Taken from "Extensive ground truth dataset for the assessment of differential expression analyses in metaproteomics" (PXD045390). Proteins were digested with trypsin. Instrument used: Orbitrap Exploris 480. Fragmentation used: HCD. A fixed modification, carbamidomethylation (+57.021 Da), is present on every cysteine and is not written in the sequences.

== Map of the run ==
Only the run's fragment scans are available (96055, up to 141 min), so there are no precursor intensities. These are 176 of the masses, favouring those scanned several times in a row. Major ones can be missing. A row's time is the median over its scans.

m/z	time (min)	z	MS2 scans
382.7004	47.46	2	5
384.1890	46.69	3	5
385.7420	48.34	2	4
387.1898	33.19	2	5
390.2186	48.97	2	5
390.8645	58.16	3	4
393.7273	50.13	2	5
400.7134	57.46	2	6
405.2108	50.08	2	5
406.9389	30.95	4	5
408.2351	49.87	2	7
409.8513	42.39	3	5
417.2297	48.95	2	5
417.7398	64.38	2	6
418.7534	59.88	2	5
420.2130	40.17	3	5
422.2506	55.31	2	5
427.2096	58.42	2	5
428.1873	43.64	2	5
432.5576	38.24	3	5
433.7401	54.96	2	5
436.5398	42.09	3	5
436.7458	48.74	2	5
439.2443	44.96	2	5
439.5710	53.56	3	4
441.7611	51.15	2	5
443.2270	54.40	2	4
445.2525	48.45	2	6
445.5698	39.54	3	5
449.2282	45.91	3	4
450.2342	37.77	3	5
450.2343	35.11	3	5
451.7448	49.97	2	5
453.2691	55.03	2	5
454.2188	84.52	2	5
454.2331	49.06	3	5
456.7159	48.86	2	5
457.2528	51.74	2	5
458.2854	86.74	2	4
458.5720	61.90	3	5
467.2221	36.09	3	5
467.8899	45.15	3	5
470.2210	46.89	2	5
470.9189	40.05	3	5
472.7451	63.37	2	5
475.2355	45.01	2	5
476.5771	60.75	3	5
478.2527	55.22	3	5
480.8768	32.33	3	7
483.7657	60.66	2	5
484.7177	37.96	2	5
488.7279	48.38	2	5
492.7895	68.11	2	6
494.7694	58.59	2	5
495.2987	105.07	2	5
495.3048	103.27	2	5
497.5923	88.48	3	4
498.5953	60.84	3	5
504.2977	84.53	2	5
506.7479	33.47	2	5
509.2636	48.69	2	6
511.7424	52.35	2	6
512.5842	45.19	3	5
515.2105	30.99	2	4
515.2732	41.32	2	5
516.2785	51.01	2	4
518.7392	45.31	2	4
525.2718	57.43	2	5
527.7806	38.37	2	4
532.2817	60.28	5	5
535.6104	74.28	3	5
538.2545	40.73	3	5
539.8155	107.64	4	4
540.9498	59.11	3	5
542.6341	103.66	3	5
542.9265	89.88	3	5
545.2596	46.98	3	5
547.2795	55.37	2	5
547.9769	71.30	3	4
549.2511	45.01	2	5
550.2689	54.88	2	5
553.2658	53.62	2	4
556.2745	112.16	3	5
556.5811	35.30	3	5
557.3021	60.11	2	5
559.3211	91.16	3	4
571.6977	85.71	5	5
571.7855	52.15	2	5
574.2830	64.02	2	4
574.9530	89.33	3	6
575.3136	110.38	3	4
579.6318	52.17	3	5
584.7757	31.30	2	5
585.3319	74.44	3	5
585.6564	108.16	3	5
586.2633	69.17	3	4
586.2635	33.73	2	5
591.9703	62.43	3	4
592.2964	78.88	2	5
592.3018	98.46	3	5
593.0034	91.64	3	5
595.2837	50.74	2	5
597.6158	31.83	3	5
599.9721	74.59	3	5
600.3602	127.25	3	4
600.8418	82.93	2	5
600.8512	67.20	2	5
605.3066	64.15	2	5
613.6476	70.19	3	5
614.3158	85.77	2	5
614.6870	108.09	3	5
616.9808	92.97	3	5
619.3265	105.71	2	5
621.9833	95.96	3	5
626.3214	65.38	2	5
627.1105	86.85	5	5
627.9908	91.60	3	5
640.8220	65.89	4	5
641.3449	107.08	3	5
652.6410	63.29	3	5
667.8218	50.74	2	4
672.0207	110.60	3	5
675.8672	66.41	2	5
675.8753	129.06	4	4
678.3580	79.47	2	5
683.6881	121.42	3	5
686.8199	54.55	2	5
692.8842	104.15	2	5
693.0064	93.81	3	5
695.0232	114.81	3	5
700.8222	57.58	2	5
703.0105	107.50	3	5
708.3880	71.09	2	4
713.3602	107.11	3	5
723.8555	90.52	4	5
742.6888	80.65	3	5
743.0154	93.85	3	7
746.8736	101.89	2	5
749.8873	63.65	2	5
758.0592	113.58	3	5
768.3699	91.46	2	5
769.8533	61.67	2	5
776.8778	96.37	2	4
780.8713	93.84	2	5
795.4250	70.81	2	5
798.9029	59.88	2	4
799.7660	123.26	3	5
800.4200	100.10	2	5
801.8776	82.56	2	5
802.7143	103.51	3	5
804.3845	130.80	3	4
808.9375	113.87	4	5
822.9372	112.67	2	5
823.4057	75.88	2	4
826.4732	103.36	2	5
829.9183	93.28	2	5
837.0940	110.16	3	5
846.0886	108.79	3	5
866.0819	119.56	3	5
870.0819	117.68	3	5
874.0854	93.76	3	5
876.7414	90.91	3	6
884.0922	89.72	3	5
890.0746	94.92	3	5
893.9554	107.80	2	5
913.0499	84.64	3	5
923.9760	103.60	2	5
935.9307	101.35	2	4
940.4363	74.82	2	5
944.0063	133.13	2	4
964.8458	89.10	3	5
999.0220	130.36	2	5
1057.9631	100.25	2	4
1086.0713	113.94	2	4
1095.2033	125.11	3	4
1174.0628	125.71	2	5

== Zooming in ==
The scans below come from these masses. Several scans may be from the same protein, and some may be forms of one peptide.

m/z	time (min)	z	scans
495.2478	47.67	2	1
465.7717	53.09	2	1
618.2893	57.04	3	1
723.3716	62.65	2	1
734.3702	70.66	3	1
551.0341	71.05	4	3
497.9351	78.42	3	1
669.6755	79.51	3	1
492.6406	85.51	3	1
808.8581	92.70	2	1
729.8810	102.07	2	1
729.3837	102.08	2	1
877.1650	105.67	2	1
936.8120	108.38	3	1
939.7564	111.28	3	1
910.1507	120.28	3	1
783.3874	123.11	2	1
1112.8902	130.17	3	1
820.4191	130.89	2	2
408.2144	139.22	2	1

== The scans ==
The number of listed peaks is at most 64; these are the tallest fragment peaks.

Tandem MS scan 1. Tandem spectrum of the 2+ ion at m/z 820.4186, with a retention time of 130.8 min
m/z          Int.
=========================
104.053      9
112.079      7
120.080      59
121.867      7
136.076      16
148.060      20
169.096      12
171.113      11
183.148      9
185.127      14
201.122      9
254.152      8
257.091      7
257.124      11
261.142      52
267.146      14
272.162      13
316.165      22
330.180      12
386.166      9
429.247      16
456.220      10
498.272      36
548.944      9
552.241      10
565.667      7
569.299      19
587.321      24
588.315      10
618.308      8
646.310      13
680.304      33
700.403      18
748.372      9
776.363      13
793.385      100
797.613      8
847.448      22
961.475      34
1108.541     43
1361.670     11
First choice: FFEQQIPAFISAIE
How sure: probable, 95%
Runners-up: n/a
Assigned peaks: 793.385: b6; 120.080: imm(F); 261.142: y2; 1108.541: b9; 961.475: b8; 680.304: b5; 587.321: int. PAFISA; 316.165: int. PAF; 847.448: y8; 148.060: y1; 429.247: int. IPAF; 267.146: a2; 185.127: int. AI; 776.363: b6-NH3; 169.096: int. PA; 257.124: int. QQ; 1361.670: b12-H2O; 552.241: b4; 201.122: int. IS; 386.166: int. EQQ

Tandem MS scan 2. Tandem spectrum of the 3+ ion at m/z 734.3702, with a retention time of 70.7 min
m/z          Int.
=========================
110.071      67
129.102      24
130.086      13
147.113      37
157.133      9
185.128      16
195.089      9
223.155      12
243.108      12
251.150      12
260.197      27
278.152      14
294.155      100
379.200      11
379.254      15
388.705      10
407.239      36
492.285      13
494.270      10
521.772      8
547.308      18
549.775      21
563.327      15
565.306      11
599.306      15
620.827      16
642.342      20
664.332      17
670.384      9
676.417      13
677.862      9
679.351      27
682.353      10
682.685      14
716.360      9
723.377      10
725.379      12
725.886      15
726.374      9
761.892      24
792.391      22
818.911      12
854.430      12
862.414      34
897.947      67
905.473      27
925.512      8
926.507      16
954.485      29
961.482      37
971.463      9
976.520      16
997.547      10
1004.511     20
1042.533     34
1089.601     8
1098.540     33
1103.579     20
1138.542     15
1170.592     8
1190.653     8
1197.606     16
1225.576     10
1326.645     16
First choice: VGHISANPVEVHVEADASELK
How sure: probable, 90%
Runners-up: n/a
Assigned peaks: 294.155: b3; 110.071: imm(H); 897.947: y17 2+; 147.113: y1; 961.482: y9; 407.239: b4; 1042.533: y20-H2O 2+; 862.414: y8; 1098.540: y10; 954.485: y18 2+; 260.197: y2; 679.351: b7; 761.892: y14 2+; 129.102: a2; 549.775: y10 2+; 1004.511: b10; 1103.579: b11; 547.308: y5; 1197.606: y11; 620.827: b12 2+; 1326.645: y12; 599.306: y11 2+; 130.086: y1-NH3; 854.430: y16 2+; 251.150: int. HI; 223.155: int. HI-CO; 818.911: y15 2+; 565.306: b6; 494.270: b5; 388.705: b8 2+; 195.089: int. GH; 971.463: b19 2+; 726.374: b14-NH3 2+
Looks chimeric with: LALQHIQGDITMK [z=2] - 185.128: b2; 278.152: y2; 379.200: y3; 492.285: y4; 563.327: b5; 664.332: y6; 676.417: b6; 792.391: y7; 905.473: y8; 976.520: b9; 1089.601: b10; 1170.592: y10; 1190.653: b11

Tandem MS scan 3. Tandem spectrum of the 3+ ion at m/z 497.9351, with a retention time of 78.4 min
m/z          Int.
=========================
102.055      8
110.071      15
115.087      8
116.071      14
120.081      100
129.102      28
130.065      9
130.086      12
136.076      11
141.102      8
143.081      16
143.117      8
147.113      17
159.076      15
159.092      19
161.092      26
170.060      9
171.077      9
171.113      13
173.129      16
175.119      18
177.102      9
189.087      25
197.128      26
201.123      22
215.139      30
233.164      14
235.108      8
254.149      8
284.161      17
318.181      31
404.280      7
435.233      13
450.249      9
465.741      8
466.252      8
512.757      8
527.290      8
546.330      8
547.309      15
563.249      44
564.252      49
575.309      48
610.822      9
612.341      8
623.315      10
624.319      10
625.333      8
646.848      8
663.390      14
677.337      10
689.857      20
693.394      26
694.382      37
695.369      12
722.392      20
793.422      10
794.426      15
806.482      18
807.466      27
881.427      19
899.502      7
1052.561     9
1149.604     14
First choice: ISAAPSDKFTIWR
How sure: confident, 99%
Runners-up: n/a
Assigned peaks: 120.081: imm(F); 575.309: y9 2+; 201.123: b2; 689.857: y12 2+; 722.392: y5; 159.092: imm(W); 175.119: y1; 173.129: a2; 1149.604: y9; 610.822: y10 2+; 1052.561: y8; 254.149: b3-H2O; 527.290: b6

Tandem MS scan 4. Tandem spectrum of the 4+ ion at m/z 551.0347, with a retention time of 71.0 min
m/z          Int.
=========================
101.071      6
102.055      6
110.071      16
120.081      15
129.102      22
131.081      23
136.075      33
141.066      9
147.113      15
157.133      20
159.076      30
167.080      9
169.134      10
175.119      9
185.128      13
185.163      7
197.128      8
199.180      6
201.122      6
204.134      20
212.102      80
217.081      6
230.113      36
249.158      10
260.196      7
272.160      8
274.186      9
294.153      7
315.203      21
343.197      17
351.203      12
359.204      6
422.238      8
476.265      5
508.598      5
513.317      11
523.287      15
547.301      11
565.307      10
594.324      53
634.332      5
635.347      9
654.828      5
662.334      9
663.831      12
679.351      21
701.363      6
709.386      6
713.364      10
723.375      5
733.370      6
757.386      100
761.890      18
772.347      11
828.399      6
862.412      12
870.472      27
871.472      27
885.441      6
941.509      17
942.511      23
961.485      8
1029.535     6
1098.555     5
The same neutral mass as scan 2, in a different charge state and at about the same time. Recurring here: that scan's b6, b7, y1, y2, y5, y8, y9 and y14 2+.
First choice: VGHISANPVEVHVEADASELK
How sure: confident, 99%
Runners-up: n/a
Assigned peaks: 129.102: a2; 679.351: b7; 761.890: y14 2+; 110.071: imm(H); 147.113: y1; 663.831: y12 2+; 862.412: y8; 547.301: y5; 713.364: y13 2+; 565.307: b6; 662.334: y6; 272.160: int. ISA; 961.485: y9; 294.153: b3; 260.196: y2; 102.055: imm(E); 733.370: y7; 476.265: y4; 654.828: y12-H2O 2+
Looks chimeric with: ASALYATAFGK [z=2] - 159.076: b2; 204.134: y2; 230.113: b3; 343.197: b4; 351.203: y3; 422.238: y4; 523.287: y5; 594.324: y6; 757.386: y7; 870.472: y8; 941.509: y9

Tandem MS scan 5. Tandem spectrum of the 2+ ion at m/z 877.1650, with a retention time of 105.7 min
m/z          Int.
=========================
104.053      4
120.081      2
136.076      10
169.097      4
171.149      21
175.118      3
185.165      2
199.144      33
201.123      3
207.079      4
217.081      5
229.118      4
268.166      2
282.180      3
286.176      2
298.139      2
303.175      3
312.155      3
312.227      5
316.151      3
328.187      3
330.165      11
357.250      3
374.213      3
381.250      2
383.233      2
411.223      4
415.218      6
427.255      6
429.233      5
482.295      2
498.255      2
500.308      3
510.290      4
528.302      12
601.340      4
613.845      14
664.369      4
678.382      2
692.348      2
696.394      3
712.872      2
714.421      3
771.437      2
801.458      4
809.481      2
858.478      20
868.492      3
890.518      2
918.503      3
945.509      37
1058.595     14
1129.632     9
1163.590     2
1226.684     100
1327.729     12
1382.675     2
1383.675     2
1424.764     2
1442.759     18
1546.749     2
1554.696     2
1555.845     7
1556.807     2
First choice: no confident match
A peptide near this m/z would explain some peaks: VVIDTPALSGSINLAGAR [z=2] - 175.118: y1; 199.144: b2; 312.227: b3; 374.213: y4; 427.255: b4; 528.302: b5; 601.340: y6; 696.394: b7; 714.421: y7; 801.458: y8; 809.481: b8; 858.478: y9; 945.509: y10; 1058.595: y11; 1129.632: y12; 1226.684: y13; 1327.729: y14; 1442.759: y15; 1555.845: y16

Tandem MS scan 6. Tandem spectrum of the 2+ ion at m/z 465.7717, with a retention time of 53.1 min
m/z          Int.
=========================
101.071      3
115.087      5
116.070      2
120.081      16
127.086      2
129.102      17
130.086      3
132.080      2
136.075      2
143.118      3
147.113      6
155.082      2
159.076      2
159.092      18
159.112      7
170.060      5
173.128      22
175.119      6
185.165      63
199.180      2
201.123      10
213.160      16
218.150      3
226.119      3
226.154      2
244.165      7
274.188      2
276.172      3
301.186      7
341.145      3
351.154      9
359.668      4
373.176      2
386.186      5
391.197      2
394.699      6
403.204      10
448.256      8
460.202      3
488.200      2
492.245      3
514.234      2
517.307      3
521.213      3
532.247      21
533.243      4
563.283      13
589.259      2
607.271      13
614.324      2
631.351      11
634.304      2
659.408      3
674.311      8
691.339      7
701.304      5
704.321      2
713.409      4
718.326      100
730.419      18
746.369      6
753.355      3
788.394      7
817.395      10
First choice: SIVNSAIAR
How sure: likely, 75%
Runners-up: n/a
Assigned peaks: 173.128: a2; 730.419: y7; 631.351: y6; 201.123: b2; 175.119: y1; 517.307: y5; 614.324: y6-NH3
Looks chimeric with: FKDTDPQDFGPK [z=3] - 147.113: y1; 244.165: y2; 276.172: b2; 301.186: y3; 391.197: b3; 448.256: y4; 492.245: b4; 563.283: y5; 607.271: b5; 691.339: y6; 704.321: b6; 788.394: y7

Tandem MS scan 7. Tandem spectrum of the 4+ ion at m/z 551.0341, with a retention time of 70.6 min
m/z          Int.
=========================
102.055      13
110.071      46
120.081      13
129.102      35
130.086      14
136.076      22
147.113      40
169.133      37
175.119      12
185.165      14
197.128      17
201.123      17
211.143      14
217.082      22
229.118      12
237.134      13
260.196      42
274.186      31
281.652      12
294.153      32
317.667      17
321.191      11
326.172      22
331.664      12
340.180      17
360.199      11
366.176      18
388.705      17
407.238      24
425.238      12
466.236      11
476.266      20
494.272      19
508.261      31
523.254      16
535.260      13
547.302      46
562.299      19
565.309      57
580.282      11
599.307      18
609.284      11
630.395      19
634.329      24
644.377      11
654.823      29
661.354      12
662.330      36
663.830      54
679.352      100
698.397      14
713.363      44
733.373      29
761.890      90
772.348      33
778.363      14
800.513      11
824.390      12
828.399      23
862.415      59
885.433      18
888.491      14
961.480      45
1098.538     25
The same precursor as scan 4 and at about the same time. The peaks in common include that scan's y5, y6, y7, y8, y9, y12 2+, y13 2+ and y14 2+.
First choice: VGHISANPVEVHVEADASELK
How sure: confident, 99%
Runners-up: n/a
Assigned peaks: 679.352: b7; 761.890: y14 2+; 862.415: y8; 565.309: b6; 663.830: y12 2+; 547.302: y5; 110.071: imm(H); 961.480: y9; 713.363: y13 2+; 260.196: y2; 147.113: y1; 169.133: int. PV-CO; 662.330: y6; 129.102: a2; 294.153: b3; 508.261: y14 3+; 733.373: y7; 654.823: y12-H2O 2+; 1098.538: y10; 407.238: b4; 217.082: int. SE; 326.172: int. PVE; 476.266: y4; 494.272: b5; 562.299: int. PVEVH; 599.307: y11 2+; 366.176: int. EVH; 340.180: b7 2+; 201.123: int. IS; 197.128: int. PV; 388.705: b8 2+; 130.086: y1-NH3; 102.055: imm(E); 237.134: int. VH; 425.238: int. PVEV; 331.664: b7-NH3 2+; 229.118: int. VE

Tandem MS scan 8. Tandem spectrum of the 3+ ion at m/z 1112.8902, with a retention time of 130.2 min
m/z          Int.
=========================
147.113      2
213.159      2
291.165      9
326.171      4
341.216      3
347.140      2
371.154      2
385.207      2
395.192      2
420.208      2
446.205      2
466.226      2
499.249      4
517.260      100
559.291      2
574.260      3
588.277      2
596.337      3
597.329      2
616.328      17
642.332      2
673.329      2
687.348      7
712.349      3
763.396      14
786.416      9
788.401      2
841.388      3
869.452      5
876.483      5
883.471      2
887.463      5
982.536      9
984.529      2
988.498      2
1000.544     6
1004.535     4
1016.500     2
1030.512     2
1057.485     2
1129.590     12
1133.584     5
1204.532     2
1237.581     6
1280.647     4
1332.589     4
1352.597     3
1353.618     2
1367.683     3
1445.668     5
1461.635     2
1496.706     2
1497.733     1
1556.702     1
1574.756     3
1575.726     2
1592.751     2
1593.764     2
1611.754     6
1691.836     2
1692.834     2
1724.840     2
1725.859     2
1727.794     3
First choice: IVQSCVVTLEPVESAIDESFEQIFVPEGSK
How sure: confident, 99%
Runners-up: n/a
Assigned peaks: 517.260: y5; 616.328: y6; 763.396: y7; 1129.590: b10; 786.416: b7; 291.165: y3; 982.536: b9-H2O; 687.348: b6; 1000.544: b9; 1611.754: y14; 876.483: y8; 887.463: b8; 1133.584: y10; 869.452: b8-H2O; 326.171: int. EPV; 1280.647: y11; 1004.535: y9; 499.249: y5-H2O; 1367.683: y12; 341.216: b3; 588.277: b5; 420.208: y4; 446.205: int. SCVV; 1496.706: y13; 371.154: int. PEGS; 347.140: int. SCV; 1724.840: y15; 147.113: y1; 213.159: b2

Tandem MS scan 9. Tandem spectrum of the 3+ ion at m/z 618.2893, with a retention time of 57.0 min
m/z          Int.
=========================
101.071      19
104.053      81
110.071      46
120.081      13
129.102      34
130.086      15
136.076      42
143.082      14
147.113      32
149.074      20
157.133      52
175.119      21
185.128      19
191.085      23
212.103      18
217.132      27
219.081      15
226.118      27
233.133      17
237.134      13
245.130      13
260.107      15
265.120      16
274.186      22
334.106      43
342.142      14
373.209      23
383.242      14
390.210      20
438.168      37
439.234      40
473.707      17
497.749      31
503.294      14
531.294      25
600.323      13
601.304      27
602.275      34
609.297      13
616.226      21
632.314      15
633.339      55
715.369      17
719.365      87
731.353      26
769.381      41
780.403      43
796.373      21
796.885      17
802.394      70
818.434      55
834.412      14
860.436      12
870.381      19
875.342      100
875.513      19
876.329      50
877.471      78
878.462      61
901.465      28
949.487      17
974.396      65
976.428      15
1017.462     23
First choice: MQNDRDDVPFSYHVK isolated at M+2
How sure: confident, 99%
Runners-up: n/a
Assigned peaks: 875.342: b7; 104.053: imm(M); 877.471: y7; 974.396: b8; 633.339: y5; 110.071: imm(H); 780.403: y6; 136.076: imm(Y); 439.234: y7 2+; 438.168: b7 2+; 129.102: y1-H2O; 147.113: y1; 731.353: int. PFSYHV; 796.373: y13 2+; 101.071: imm(Q); 260.107: b2; 130.086: y1-NH3; 383.242: y3; 120.081: imm(F); 860.436: y7-NH3

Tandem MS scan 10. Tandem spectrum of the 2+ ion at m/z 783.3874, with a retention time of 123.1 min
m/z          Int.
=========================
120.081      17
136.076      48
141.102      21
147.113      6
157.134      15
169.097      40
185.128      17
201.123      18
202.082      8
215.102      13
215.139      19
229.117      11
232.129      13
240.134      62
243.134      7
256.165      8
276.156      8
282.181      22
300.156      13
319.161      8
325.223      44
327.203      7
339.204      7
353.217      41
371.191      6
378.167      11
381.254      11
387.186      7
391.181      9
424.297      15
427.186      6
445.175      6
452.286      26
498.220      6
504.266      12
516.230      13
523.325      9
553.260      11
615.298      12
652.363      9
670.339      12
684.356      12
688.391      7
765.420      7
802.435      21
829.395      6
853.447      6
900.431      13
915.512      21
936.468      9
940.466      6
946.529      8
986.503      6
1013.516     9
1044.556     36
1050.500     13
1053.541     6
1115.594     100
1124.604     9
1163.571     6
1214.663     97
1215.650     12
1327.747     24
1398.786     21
First choice: EVTDAVVDAIYASNV
How sure: confident, 98%
Runners-up: n/a
Assigned peaks: 136.076: imm(Y); 201.123: a2; 900.431: b9; 232.129: y2; 516.230: b5; 215.102: y2-NH3; 615.298: b6; 229.117: b2; 553.260: y5; 1013.516: b10; 319.161: y3; 498.220: b5-H2O; 829.395: b8; 427.186: b4-H2O
Looks chimeric with: APAIVAEINALLDEK [z=2] - 147.113: y1; 169.097: b2; 240.134: b3; 276.156: y2; 353.217: b4; 391.181: y3; 452.286: b5; 504.266: y4; 523.325: b6; 652.363: b7; 688.391: y6; 802.435: y7; 915.512: y8; 1044.556: y9; 1115.594: y10; 1214.663: y11; 1327.747: y12; 1398.786: y13

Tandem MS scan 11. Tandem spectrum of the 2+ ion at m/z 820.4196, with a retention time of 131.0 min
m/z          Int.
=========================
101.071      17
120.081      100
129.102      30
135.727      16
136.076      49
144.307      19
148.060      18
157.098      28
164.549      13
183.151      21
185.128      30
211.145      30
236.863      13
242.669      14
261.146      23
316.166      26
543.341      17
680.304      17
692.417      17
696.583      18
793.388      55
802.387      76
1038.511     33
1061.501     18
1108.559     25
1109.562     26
The same precursor as scan 1 and at about the same time. Recurring here: that scan's b5, b6, b9, y1 and y2.
First choice: FFEQQIPAFISAIE
How sure: probable, 90%
Runners-up: n/a
Assigned peaks: 120.081: imm(F); 793.388: b6; 1109.562: b9 M+1; 316.166: int. PAF; 1108.559: b9; 261.146: y2; 148.060: y1; 101.071: imm(Q); 680.304: b5

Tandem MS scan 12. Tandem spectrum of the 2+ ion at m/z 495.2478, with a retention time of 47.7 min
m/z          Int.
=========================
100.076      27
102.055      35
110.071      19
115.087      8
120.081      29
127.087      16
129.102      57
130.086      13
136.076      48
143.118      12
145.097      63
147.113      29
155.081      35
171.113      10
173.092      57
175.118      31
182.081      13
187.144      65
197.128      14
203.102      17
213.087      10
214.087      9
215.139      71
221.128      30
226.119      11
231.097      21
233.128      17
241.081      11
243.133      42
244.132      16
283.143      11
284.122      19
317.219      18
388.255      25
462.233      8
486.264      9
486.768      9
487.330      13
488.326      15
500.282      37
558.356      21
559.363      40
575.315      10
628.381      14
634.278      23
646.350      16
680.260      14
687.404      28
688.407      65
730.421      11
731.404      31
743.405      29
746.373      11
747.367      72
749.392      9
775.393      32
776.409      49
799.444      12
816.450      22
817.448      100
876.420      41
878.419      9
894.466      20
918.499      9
First choice: IELTDNER
How sure: likely, 75%
Runners-up: n/a
Assigned peaks: 747.367: y6; 215.139: a2; 243.133: b2; 102.055: imm(E); 175.118: y1; 634.278: y5
Looks chimeric with: ATEEAVAGLK [z=2] - 147.113: y1; 173.092: b2; 317.219: y3; 388.255: y4; 558.356: y6; 687.404: y7; 816.450: y8

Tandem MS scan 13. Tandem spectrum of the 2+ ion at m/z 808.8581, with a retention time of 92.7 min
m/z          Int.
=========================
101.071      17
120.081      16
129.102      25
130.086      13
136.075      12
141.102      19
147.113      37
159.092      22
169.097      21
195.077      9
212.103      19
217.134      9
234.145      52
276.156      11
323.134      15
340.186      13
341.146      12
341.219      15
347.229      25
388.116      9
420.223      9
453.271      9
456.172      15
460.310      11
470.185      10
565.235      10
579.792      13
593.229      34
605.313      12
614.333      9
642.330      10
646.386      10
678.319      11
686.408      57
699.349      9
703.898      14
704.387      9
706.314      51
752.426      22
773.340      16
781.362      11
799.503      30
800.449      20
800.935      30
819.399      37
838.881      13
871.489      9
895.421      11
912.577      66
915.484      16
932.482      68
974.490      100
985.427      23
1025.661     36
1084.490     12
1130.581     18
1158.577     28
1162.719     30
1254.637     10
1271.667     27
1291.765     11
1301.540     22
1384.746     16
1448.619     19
First choice: APFGCVADDYTSWK
How sure: confident, 99%
Runners-up: n/a
Assigned peaks: 147.113: y1; 129.102: y1-H2O; 985.427: y8; 1301.540: y11; 159.092: imm(W); 169.097: b2; 141.102: a2; 1448.619: y12; 120.081: imm(F); 773.340: y13 2+; 130.086: y1-NH3; 1084.490: y9; 136.075: imm(Y); 781.362: y6-H2O; 420.223: y3
Looks chimeric with: NPDEHIILPEIISK [z=2] - 212.103: b2; 234.145: y2; 347.229: y3; 456.172: b4; 460.310: y4; 593.229: b5; 686.408: y6; 706.314: b6; 819.399: b7; 912.577: y8; 932.482: b8; 1025.661: y9; 1158.577: b10; 1162.719: y10; 1271.667: b11; 1291.765: y11; 1384.746: b12

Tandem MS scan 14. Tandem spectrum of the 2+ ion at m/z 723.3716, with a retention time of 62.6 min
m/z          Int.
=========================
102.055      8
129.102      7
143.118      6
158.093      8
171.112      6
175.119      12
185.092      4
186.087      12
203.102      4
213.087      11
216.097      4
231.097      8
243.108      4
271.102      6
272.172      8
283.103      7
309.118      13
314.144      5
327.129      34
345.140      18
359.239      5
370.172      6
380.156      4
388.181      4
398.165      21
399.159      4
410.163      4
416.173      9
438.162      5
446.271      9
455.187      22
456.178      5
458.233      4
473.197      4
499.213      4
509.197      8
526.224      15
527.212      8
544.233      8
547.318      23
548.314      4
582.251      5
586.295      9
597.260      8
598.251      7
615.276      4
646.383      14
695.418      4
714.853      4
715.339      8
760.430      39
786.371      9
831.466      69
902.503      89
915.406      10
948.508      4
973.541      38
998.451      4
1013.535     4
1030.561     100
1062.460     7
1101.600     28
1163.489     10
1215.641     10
First choice: ETNAGAAANVTSALR
How sure: confident, 99%
Runners-up: n/a
Assigned peaks: 1030.561: y11; 902.503: y9; 831.466: y8; 760.430: y7; 973.541: y10; 327.129: b3-H2O; 1101.600: y12; 547.318: y5; 455.187: b5-H2O; 398.165: b4-H2O; 345.140: b3; 526.224: b6-H2O; 646.383: y6; 175.119: y1; 186.087: int. NA; 213.087: b2-H2O; 1215.641: y13; 416.173: b4; 446.271: y4; 527.212: b6-NH3; 544.233: b6; 597.260: b7-H2O; 231.097: b2; 102.055: a1; 158.093: y1-NH3; 598.251: b7-NH3; 314.144: int. NAGA; 359.239: y3; 243.108: int. NAG; 216.097: int. TN; 615.276: b7; 473.197: b5; 203.102: a2; 714.853: precursor-NH3 2+; 1013.535: y11-NH3; 388.181: a4

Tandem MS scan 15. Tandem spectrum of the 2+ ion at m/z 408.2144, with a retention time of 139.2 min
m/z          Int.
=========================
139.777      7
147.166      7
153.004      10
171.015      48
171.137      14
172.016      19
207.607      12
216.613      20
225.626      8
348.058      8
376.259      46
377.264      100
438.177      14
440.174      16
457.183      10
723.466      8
First choice: not identified

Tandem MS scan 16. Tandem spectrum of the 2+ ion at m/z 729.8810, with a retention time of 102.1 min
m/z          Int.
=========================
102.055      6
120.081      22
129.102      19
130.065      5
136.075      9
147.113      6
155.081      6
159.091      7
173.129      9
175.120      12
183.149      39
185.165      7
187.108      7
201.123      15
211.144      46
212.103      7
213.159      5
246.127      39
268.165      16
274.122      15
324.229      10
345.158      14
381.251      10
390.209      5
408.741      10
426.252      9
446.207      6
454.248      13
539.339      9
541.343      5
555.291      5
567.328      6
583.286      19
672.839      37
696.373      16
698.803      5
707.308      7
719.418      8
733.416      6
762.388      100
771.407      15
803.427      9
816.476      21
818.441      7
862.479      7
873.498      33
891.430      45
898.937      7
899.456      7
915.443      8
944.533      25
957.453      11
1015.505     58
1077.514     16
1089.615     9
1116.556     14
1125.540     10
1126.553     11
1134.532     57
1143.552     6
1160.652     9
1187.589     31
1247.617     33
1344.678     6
First choice: IPLGWEPAGFAGSR isolated at M+1
How sure: confident, 99%
Runners-up: n/a
Assigned peaks: 762.388: y8; 1134.532: y11; 211.144: b2; 891.430: y9; 183.149: a2; 672.839: y13 2+; 1247.617: y12; 120.081: imm(F); 583.286: int. PLGWE; 268.165: int. PLG; 696.373: b6; 1077.514: y10; 454.248: int. PLGW; 175.120: y1; 381.251: b4; 324.229: b3; 159.091: imm(W); 1344.678: y13; 567.328: b5; 102.055: imm(E); 390.209: y4

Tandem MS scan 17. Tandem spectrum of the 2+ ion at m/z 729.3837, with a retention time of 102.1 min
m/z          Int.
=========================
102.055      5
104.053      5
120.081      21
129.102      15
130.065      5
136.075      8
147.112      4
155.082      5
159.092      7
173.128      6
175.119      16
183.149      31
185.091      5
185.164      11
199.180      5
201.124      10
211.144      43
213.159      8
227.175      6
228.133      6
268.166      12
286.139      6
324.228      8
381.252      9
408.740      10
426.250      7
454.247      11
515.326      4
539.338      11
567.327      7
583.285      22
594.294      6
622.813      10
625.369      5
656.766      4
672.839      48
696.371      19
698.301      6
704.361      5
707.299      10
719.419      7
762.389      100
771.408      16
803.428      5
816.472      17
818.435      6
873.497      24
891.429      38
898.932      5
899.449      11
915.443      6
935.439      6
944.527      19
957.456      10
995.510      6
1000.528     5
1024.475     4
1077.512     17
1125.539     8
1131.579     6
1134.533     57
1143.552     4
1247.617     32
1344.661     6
First choice: IPLGWEPAGFAGSR
How sure: confident, 99%
Runners-up: n/a
Assigned peaks: 762.389: y8; 1134.533: y11; 672.839: y13 2+; 211.144: b2; 891.429: y9; 1247.617: y12; 183.149: a2; 583.285: int. PLGWE; 120.081: imm(F); 696.371: b6; 1077.512: y10; 175.119: y1; 268.166: int. PLG; 454.247: int. PLGW; 539.338: a5; 381.252: b4; 324.228: b3; 159.092: imm(W); 567.327: b5; 1344.661: y13; 594.294: y6; 102.055: imm(E)
Looks chimeric with: LKEDADVADVSVAGPGFINIR [z=3] - 515.326: y4; 719.419: y6; 816.472: y7; 873.497: y8; 944.527: y9; 957.456: b9; 1143.552: b11

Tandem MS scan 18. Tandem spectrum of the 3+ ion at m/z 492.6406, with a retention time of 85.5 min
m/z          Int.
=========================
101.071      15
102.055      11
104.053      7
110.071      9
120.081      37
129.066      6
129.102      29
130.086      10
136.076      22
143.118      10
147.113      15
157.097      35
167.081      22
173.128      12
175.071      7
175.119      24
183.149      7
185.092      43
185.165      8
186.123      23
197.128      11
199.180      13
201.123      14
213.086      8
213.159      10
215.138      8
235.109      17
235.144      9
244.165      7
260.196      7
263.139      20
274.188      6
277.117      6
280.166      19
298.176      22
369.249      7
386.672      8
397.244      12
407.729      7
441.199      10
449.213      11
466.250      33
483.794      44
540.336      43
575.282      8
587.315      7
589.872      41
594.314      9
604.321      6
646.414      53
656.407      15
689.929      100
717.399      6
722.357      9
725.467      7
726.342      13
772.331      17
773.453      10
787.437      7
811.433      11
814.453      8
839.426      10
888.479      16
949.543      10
First choice: PSLVLPGRPLSLAR
How sure: confident, 99%
Runners-up: n/a
Assigned peaks: 689.929: y13 2+; 646.414: y12 2+; 483.794: y9 2+; 185.092: b2; 540.336: y10 2+; 589.872: y11 2+; 157.097: a2; 175.119: y1; 298.176: b3; 167.081: b2-H2O; 280.166: b3-H2O; 656.407: y6; 201.123: int. SL; 397.244: b4; 173.128: int. SL-CO; 213.159: int. LV; 185.165: int. LV-CO; 369.249: a4

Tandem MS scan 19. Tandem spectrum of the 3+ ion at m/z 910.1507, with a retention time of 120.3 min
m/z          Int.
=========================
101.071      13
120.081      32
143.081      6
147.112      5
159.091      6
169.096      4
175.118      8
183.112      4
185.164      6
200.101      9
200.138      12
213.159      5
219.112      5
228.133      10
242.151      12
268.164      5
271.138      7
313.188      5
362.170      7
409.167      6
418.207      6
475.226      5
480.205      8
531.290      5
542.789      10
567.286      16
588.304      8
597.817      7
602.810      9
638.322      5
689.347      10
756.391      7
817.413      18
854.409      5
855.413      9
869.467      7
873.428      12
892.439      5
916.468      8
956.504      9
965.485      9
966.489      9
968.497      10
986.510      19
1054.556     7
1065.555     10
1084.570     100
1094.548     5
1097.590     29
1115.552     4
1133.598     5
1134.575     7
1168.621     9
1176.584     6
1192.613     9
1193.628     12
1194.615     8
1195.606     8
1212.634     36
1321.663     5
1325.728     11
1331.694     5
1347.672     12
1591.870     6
First choice: QVSLTTDGAIFAAQIQPAVQTLDNAR
How sure: confident, 99%
Runners-up: n/a
Assigned peaks: 1084.570: y10; 1212.634: y11; 120.081: imm(F); 986.510: b10; 817.413: y7; 101.071: a1; 873.428: b9; 200.138: a2; 242.151: int. QI; 1325.728: y12; 228.133: b2; 689.347: y6; 542.789: y10 2+; 968.497: b10-H2O; 200.101: int. AQ; 855.413: b9-H2O; 1195.606: y11-NH3; 916.468: y8; 1194.615: y11-H2O; 588.304: y5; 175.118: y1; 271.138: int. AAQ; 597.817: y11-H2O 2+; 143.081: int. AA; 418.207: int. FAAQ; 475.226: y4; 268.164: int. PAV; 1133.598: b11; 219.112: int. FA; 313.188: int. AQI; 1115.552: b11-H2O; 169.096: int. PA

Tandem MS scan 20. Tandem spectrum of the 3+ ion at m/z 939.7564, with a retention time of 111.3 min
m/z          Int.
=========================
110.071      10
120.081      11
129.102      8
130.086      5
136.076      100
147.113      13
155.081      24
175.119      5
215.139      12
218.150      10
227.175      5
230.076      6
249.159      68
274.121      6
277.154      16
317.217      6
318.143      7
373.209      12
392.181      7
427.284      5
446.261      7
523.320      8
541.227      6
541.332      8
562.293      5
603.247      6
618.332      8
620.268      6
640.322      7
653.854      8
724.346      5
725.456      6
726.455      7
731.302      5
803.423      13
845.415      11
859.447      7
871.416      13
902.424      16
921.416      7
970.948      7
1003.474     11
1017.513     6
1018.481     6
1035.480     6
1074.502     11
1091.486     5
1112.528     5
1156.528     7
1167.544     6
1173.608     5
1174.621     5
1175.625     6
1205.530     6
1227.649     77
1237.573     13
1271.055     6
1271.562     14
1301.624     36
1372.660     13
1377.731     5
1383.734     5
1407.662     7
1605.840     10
First choice: YLDNNQEVTCAHAPWFFYDEVAK
How sure: confident, 99%
Runners-up: n/a
Assigned peaks: 136.076: imm(Y); 249.159: a2; 1301.624: y10; 277.154: b2; 1271.562: y21 2+ M+1; 147.113: y1; 871.416: y7; 1372.660: y11; 120.081: imm(F); 218.150: y2; 110.071: imm(H); 129.102: y1-H2O; 921.416: y15 2+; 1156.528: y19 2+; 392.181: b3; 446.261: y4; 970.948: y16 2+; 1035.480: y17 2+; 620.268: b5; 317.217: y3; 1271.055: y21 2+; 230.076: int. DN; 603.247: b5-NH3; 1018.481: y8; 724.346: y6; 731.302: b6-NH3; 130.086: y1-NH3

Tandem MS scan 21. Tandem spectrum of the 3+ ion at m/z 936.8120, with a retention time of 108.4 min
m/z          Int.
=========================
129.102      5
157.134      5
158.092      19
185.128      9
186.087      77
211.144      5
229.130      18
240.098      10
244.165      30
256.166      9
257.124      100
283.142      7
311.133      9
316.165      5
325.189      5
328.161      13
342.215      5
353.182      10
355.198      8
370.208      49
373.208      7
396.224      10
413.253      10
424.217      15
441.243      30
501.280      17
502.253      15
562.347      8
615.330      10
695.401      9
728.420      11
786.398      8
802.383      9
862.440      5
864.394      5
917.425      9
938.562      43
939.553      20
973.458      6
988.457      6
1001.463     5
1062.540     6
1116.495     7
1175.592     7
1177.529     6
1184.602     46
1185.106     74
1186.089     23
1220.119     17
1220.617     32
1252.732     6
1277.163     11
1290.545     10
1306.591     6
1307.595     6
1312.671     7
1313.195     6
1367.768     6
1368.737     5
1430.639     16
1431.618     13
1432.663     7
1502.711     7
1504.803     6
First choice: NAALAPFAYQQEHDQSVPILIEEPK
How sure: confident, 99%
Runners-up: n/a
Assigned peaks: 257.124: b3; 186.087: b2; 1185.106: y20 2+ M+1; 370.208: b4; 1184.602: y20 2+; 938.562: y8; 1220.617: y21 2+ M+1; 244.165: y2; 441.243: b5; 158.092: a2; 229.130: a3; 1220.119: y21 2+; 502.253: y4; 424.217: b5-NH3; 728.420: y6; 353.182: b4-NH3; 413.253: a5; 240.098: b3-NH3; 615.330: y5; 185.128: int. AL; 256.166: int. AAL; 695.401: int. PILIEE; 355.198: y3-H2O; 373.208: y3; 1175.592: b11; 1504.803: y13; 1252.732: y11; 1367.768: y12; 1062.540: y18 2+; 316.165: int. APF; 342.215: a4; 129.102: y1-H2O; 157.134: int. AL-CO; 211.144: int. PI

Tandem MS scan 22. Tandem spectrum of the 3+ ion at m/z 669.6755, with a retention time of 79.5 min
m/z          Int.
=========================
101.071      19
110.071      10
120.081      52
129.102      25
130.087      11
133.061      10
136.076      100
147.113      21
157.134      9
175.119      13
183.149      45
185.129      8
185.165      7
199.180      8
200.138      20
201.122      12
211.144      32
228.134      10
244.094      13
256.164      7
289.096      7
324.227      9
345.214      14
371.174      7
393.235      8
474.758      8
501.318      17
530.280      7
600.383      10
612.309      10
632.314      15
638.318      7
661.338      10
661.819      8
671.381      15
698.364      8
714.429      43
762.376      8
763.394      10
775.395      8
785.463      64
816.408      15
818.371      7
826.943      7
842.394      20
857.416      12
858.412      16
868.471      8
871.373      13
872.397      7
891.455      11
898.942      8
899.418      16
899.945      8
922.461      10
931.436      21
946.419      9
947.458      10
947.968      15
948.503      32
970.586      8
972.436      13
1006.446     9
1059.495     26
First choice: LPICQGFDQYANVRPTK
How sure: confident, 99%
Runners-up: n/a
Assigned peaks: 136.076: imm(Y); 785.463: y7; 120.081: imm(F); 183.149: a2; 714.429: y6; 211.144: b2; 1059.495: b9; 129.102: y1-H2O; 931.436: b8; 147.113: y1; 842.394: y14 2+; 101.071: imm(Q); 501.318: y4; 816.408: b7; 947.968: y16 2+ M+1; 345.214: y3; 244.094: int. DQ; 130.087: y1-NH3; 600.383: y5; 661.338: y11-NH3 2+; 947.458: y16 2+; 612.309: b5; 324.227: b3; 393.235: y7 2+; 698.364: y12 2+; 474.758: y8 2+; 898.942: y15 2+; 762.376: y13 2+; 530.280: y9-NH3 2+; 371.174: int. PIC; 289.096: int. CQ

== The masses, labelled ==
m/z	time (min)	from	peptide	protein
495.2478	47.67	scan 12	IELTDNER (uncertain)	Transmembrane protein (Q1M350), if the peptide is right
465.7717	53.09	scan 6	SIVNSAIAR (uncertain)	O antigen biosynthesis protein (Q1MMS0), if the peptide is right
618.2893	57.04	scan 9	MQNDRDDVPFSYHVK isolated at M+2	DUF177 domain-containing protein (Q1MIS8)
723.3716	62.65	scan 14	ETNAGAAANVTSALR	O antigen biosynthesis protein (Q1MMS0)
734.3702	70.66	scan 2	VGHISANPVEVHVEADASELK	DUF177 domain-containing protein (Q1MIS8)
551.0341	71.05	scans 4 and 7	VGHISANPVEVHVEADASELK	DUF177 domain-containing protein (Q1MIS8)
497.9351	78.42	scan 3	ISAAPSDKFTIWR	HTH-type transcriptional regulator TtuA (Q1M407)
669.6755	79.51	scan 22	LPICQGFDQYANVRPTK	D-malate dehydrogenase [decarboxylating] (Q1MKL3)
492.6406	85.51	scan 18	PSLVLPGRPLSLAR	Transmembrane protein (Q1M350)
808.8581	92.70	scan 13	APFGCVADDYTSWK	Transmembrane protein (Q1M350)
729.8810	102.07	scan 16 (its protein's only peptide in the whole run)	IPLGWEPAGFAGSR isolated at M+1	Polyketide synthase (A0A154IN55) (rests on one peptide)
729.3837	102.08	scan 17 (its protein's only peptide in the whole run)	IPLGWEPAGFAGSR	Polyketide synthase (A0A154IN55) (rests on one peptide)
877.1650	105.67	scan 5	unlabelled	-
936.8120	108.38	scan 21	NAALAPFAYQQEHDQSVPILIEEPK	Transmembrane protein (Q1M350)
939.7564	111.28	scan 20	YLDNNQEVTCAHAPWFFYDEVAK	O antigen biosynthesis protein (Q1MMS0)
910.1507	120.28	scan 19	QVSLTTDGAIFAAQIQPAVQTLDNAR	HTH-type transcriptional regulator TtuA (Q1M407)
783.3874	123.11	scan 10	EVTDAVVDAIYASNV	D-malate dehydrogenase [decarboxylating] (Q1MKL3)
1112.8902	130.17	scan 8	IVQSCVVTLEPVESAIDESFEQIFVPEGSK	DUF177 domain-containing protein (Q1MIS8)
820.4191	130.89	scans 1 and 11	FFEQQIPAFISAIE	HTH-type transcriptional regulator TtuA (Q1M407)
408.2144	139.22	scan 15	unlabelled	-

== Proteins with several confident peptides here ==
- Scans 1, 3, 11 and 19: 3 peptides of HTH-type transcriptional regulator TtuA (pRL120457, Q1M407, Rhizobium johnstonii). These scans cover residues 55-80, 145-157 and 286-299 of its 299 residues.
- Scans 2, 4, 7, 8 and 9: 3 peptides of DUF177 domain-containing protein (RL1637, Q1MIS8, Rhizobium johnstonii). These scans cover residues 1-36 and 74-103 of its 184 residues.
- Scans 10 and 22: 2 peptides of D-malate dehydrogenase [decarboxylating] (RL0995, Q1MKL3, Rhizobium johnstonii). These scans cover residues 92-108 and 343-357 of its 357 residues.
- Scans 13, 18 and 21: 3 peptides of Transmembrane protein (pRL120767, Q1M350, Rhizobium johnstonii). These scans cover residues 8-21, 263-287 and 357-370 of its 370 residues. Scan 12 may belong here too.
- Scans 14 and 20: 2 peptides of O antigen biosynthesis protein (RL0242, Q1MMS0, Rhizobium johnstonii). These scans cover residues 69-83 and 110-132 of its 412 residues. Scan 6 may belong here too.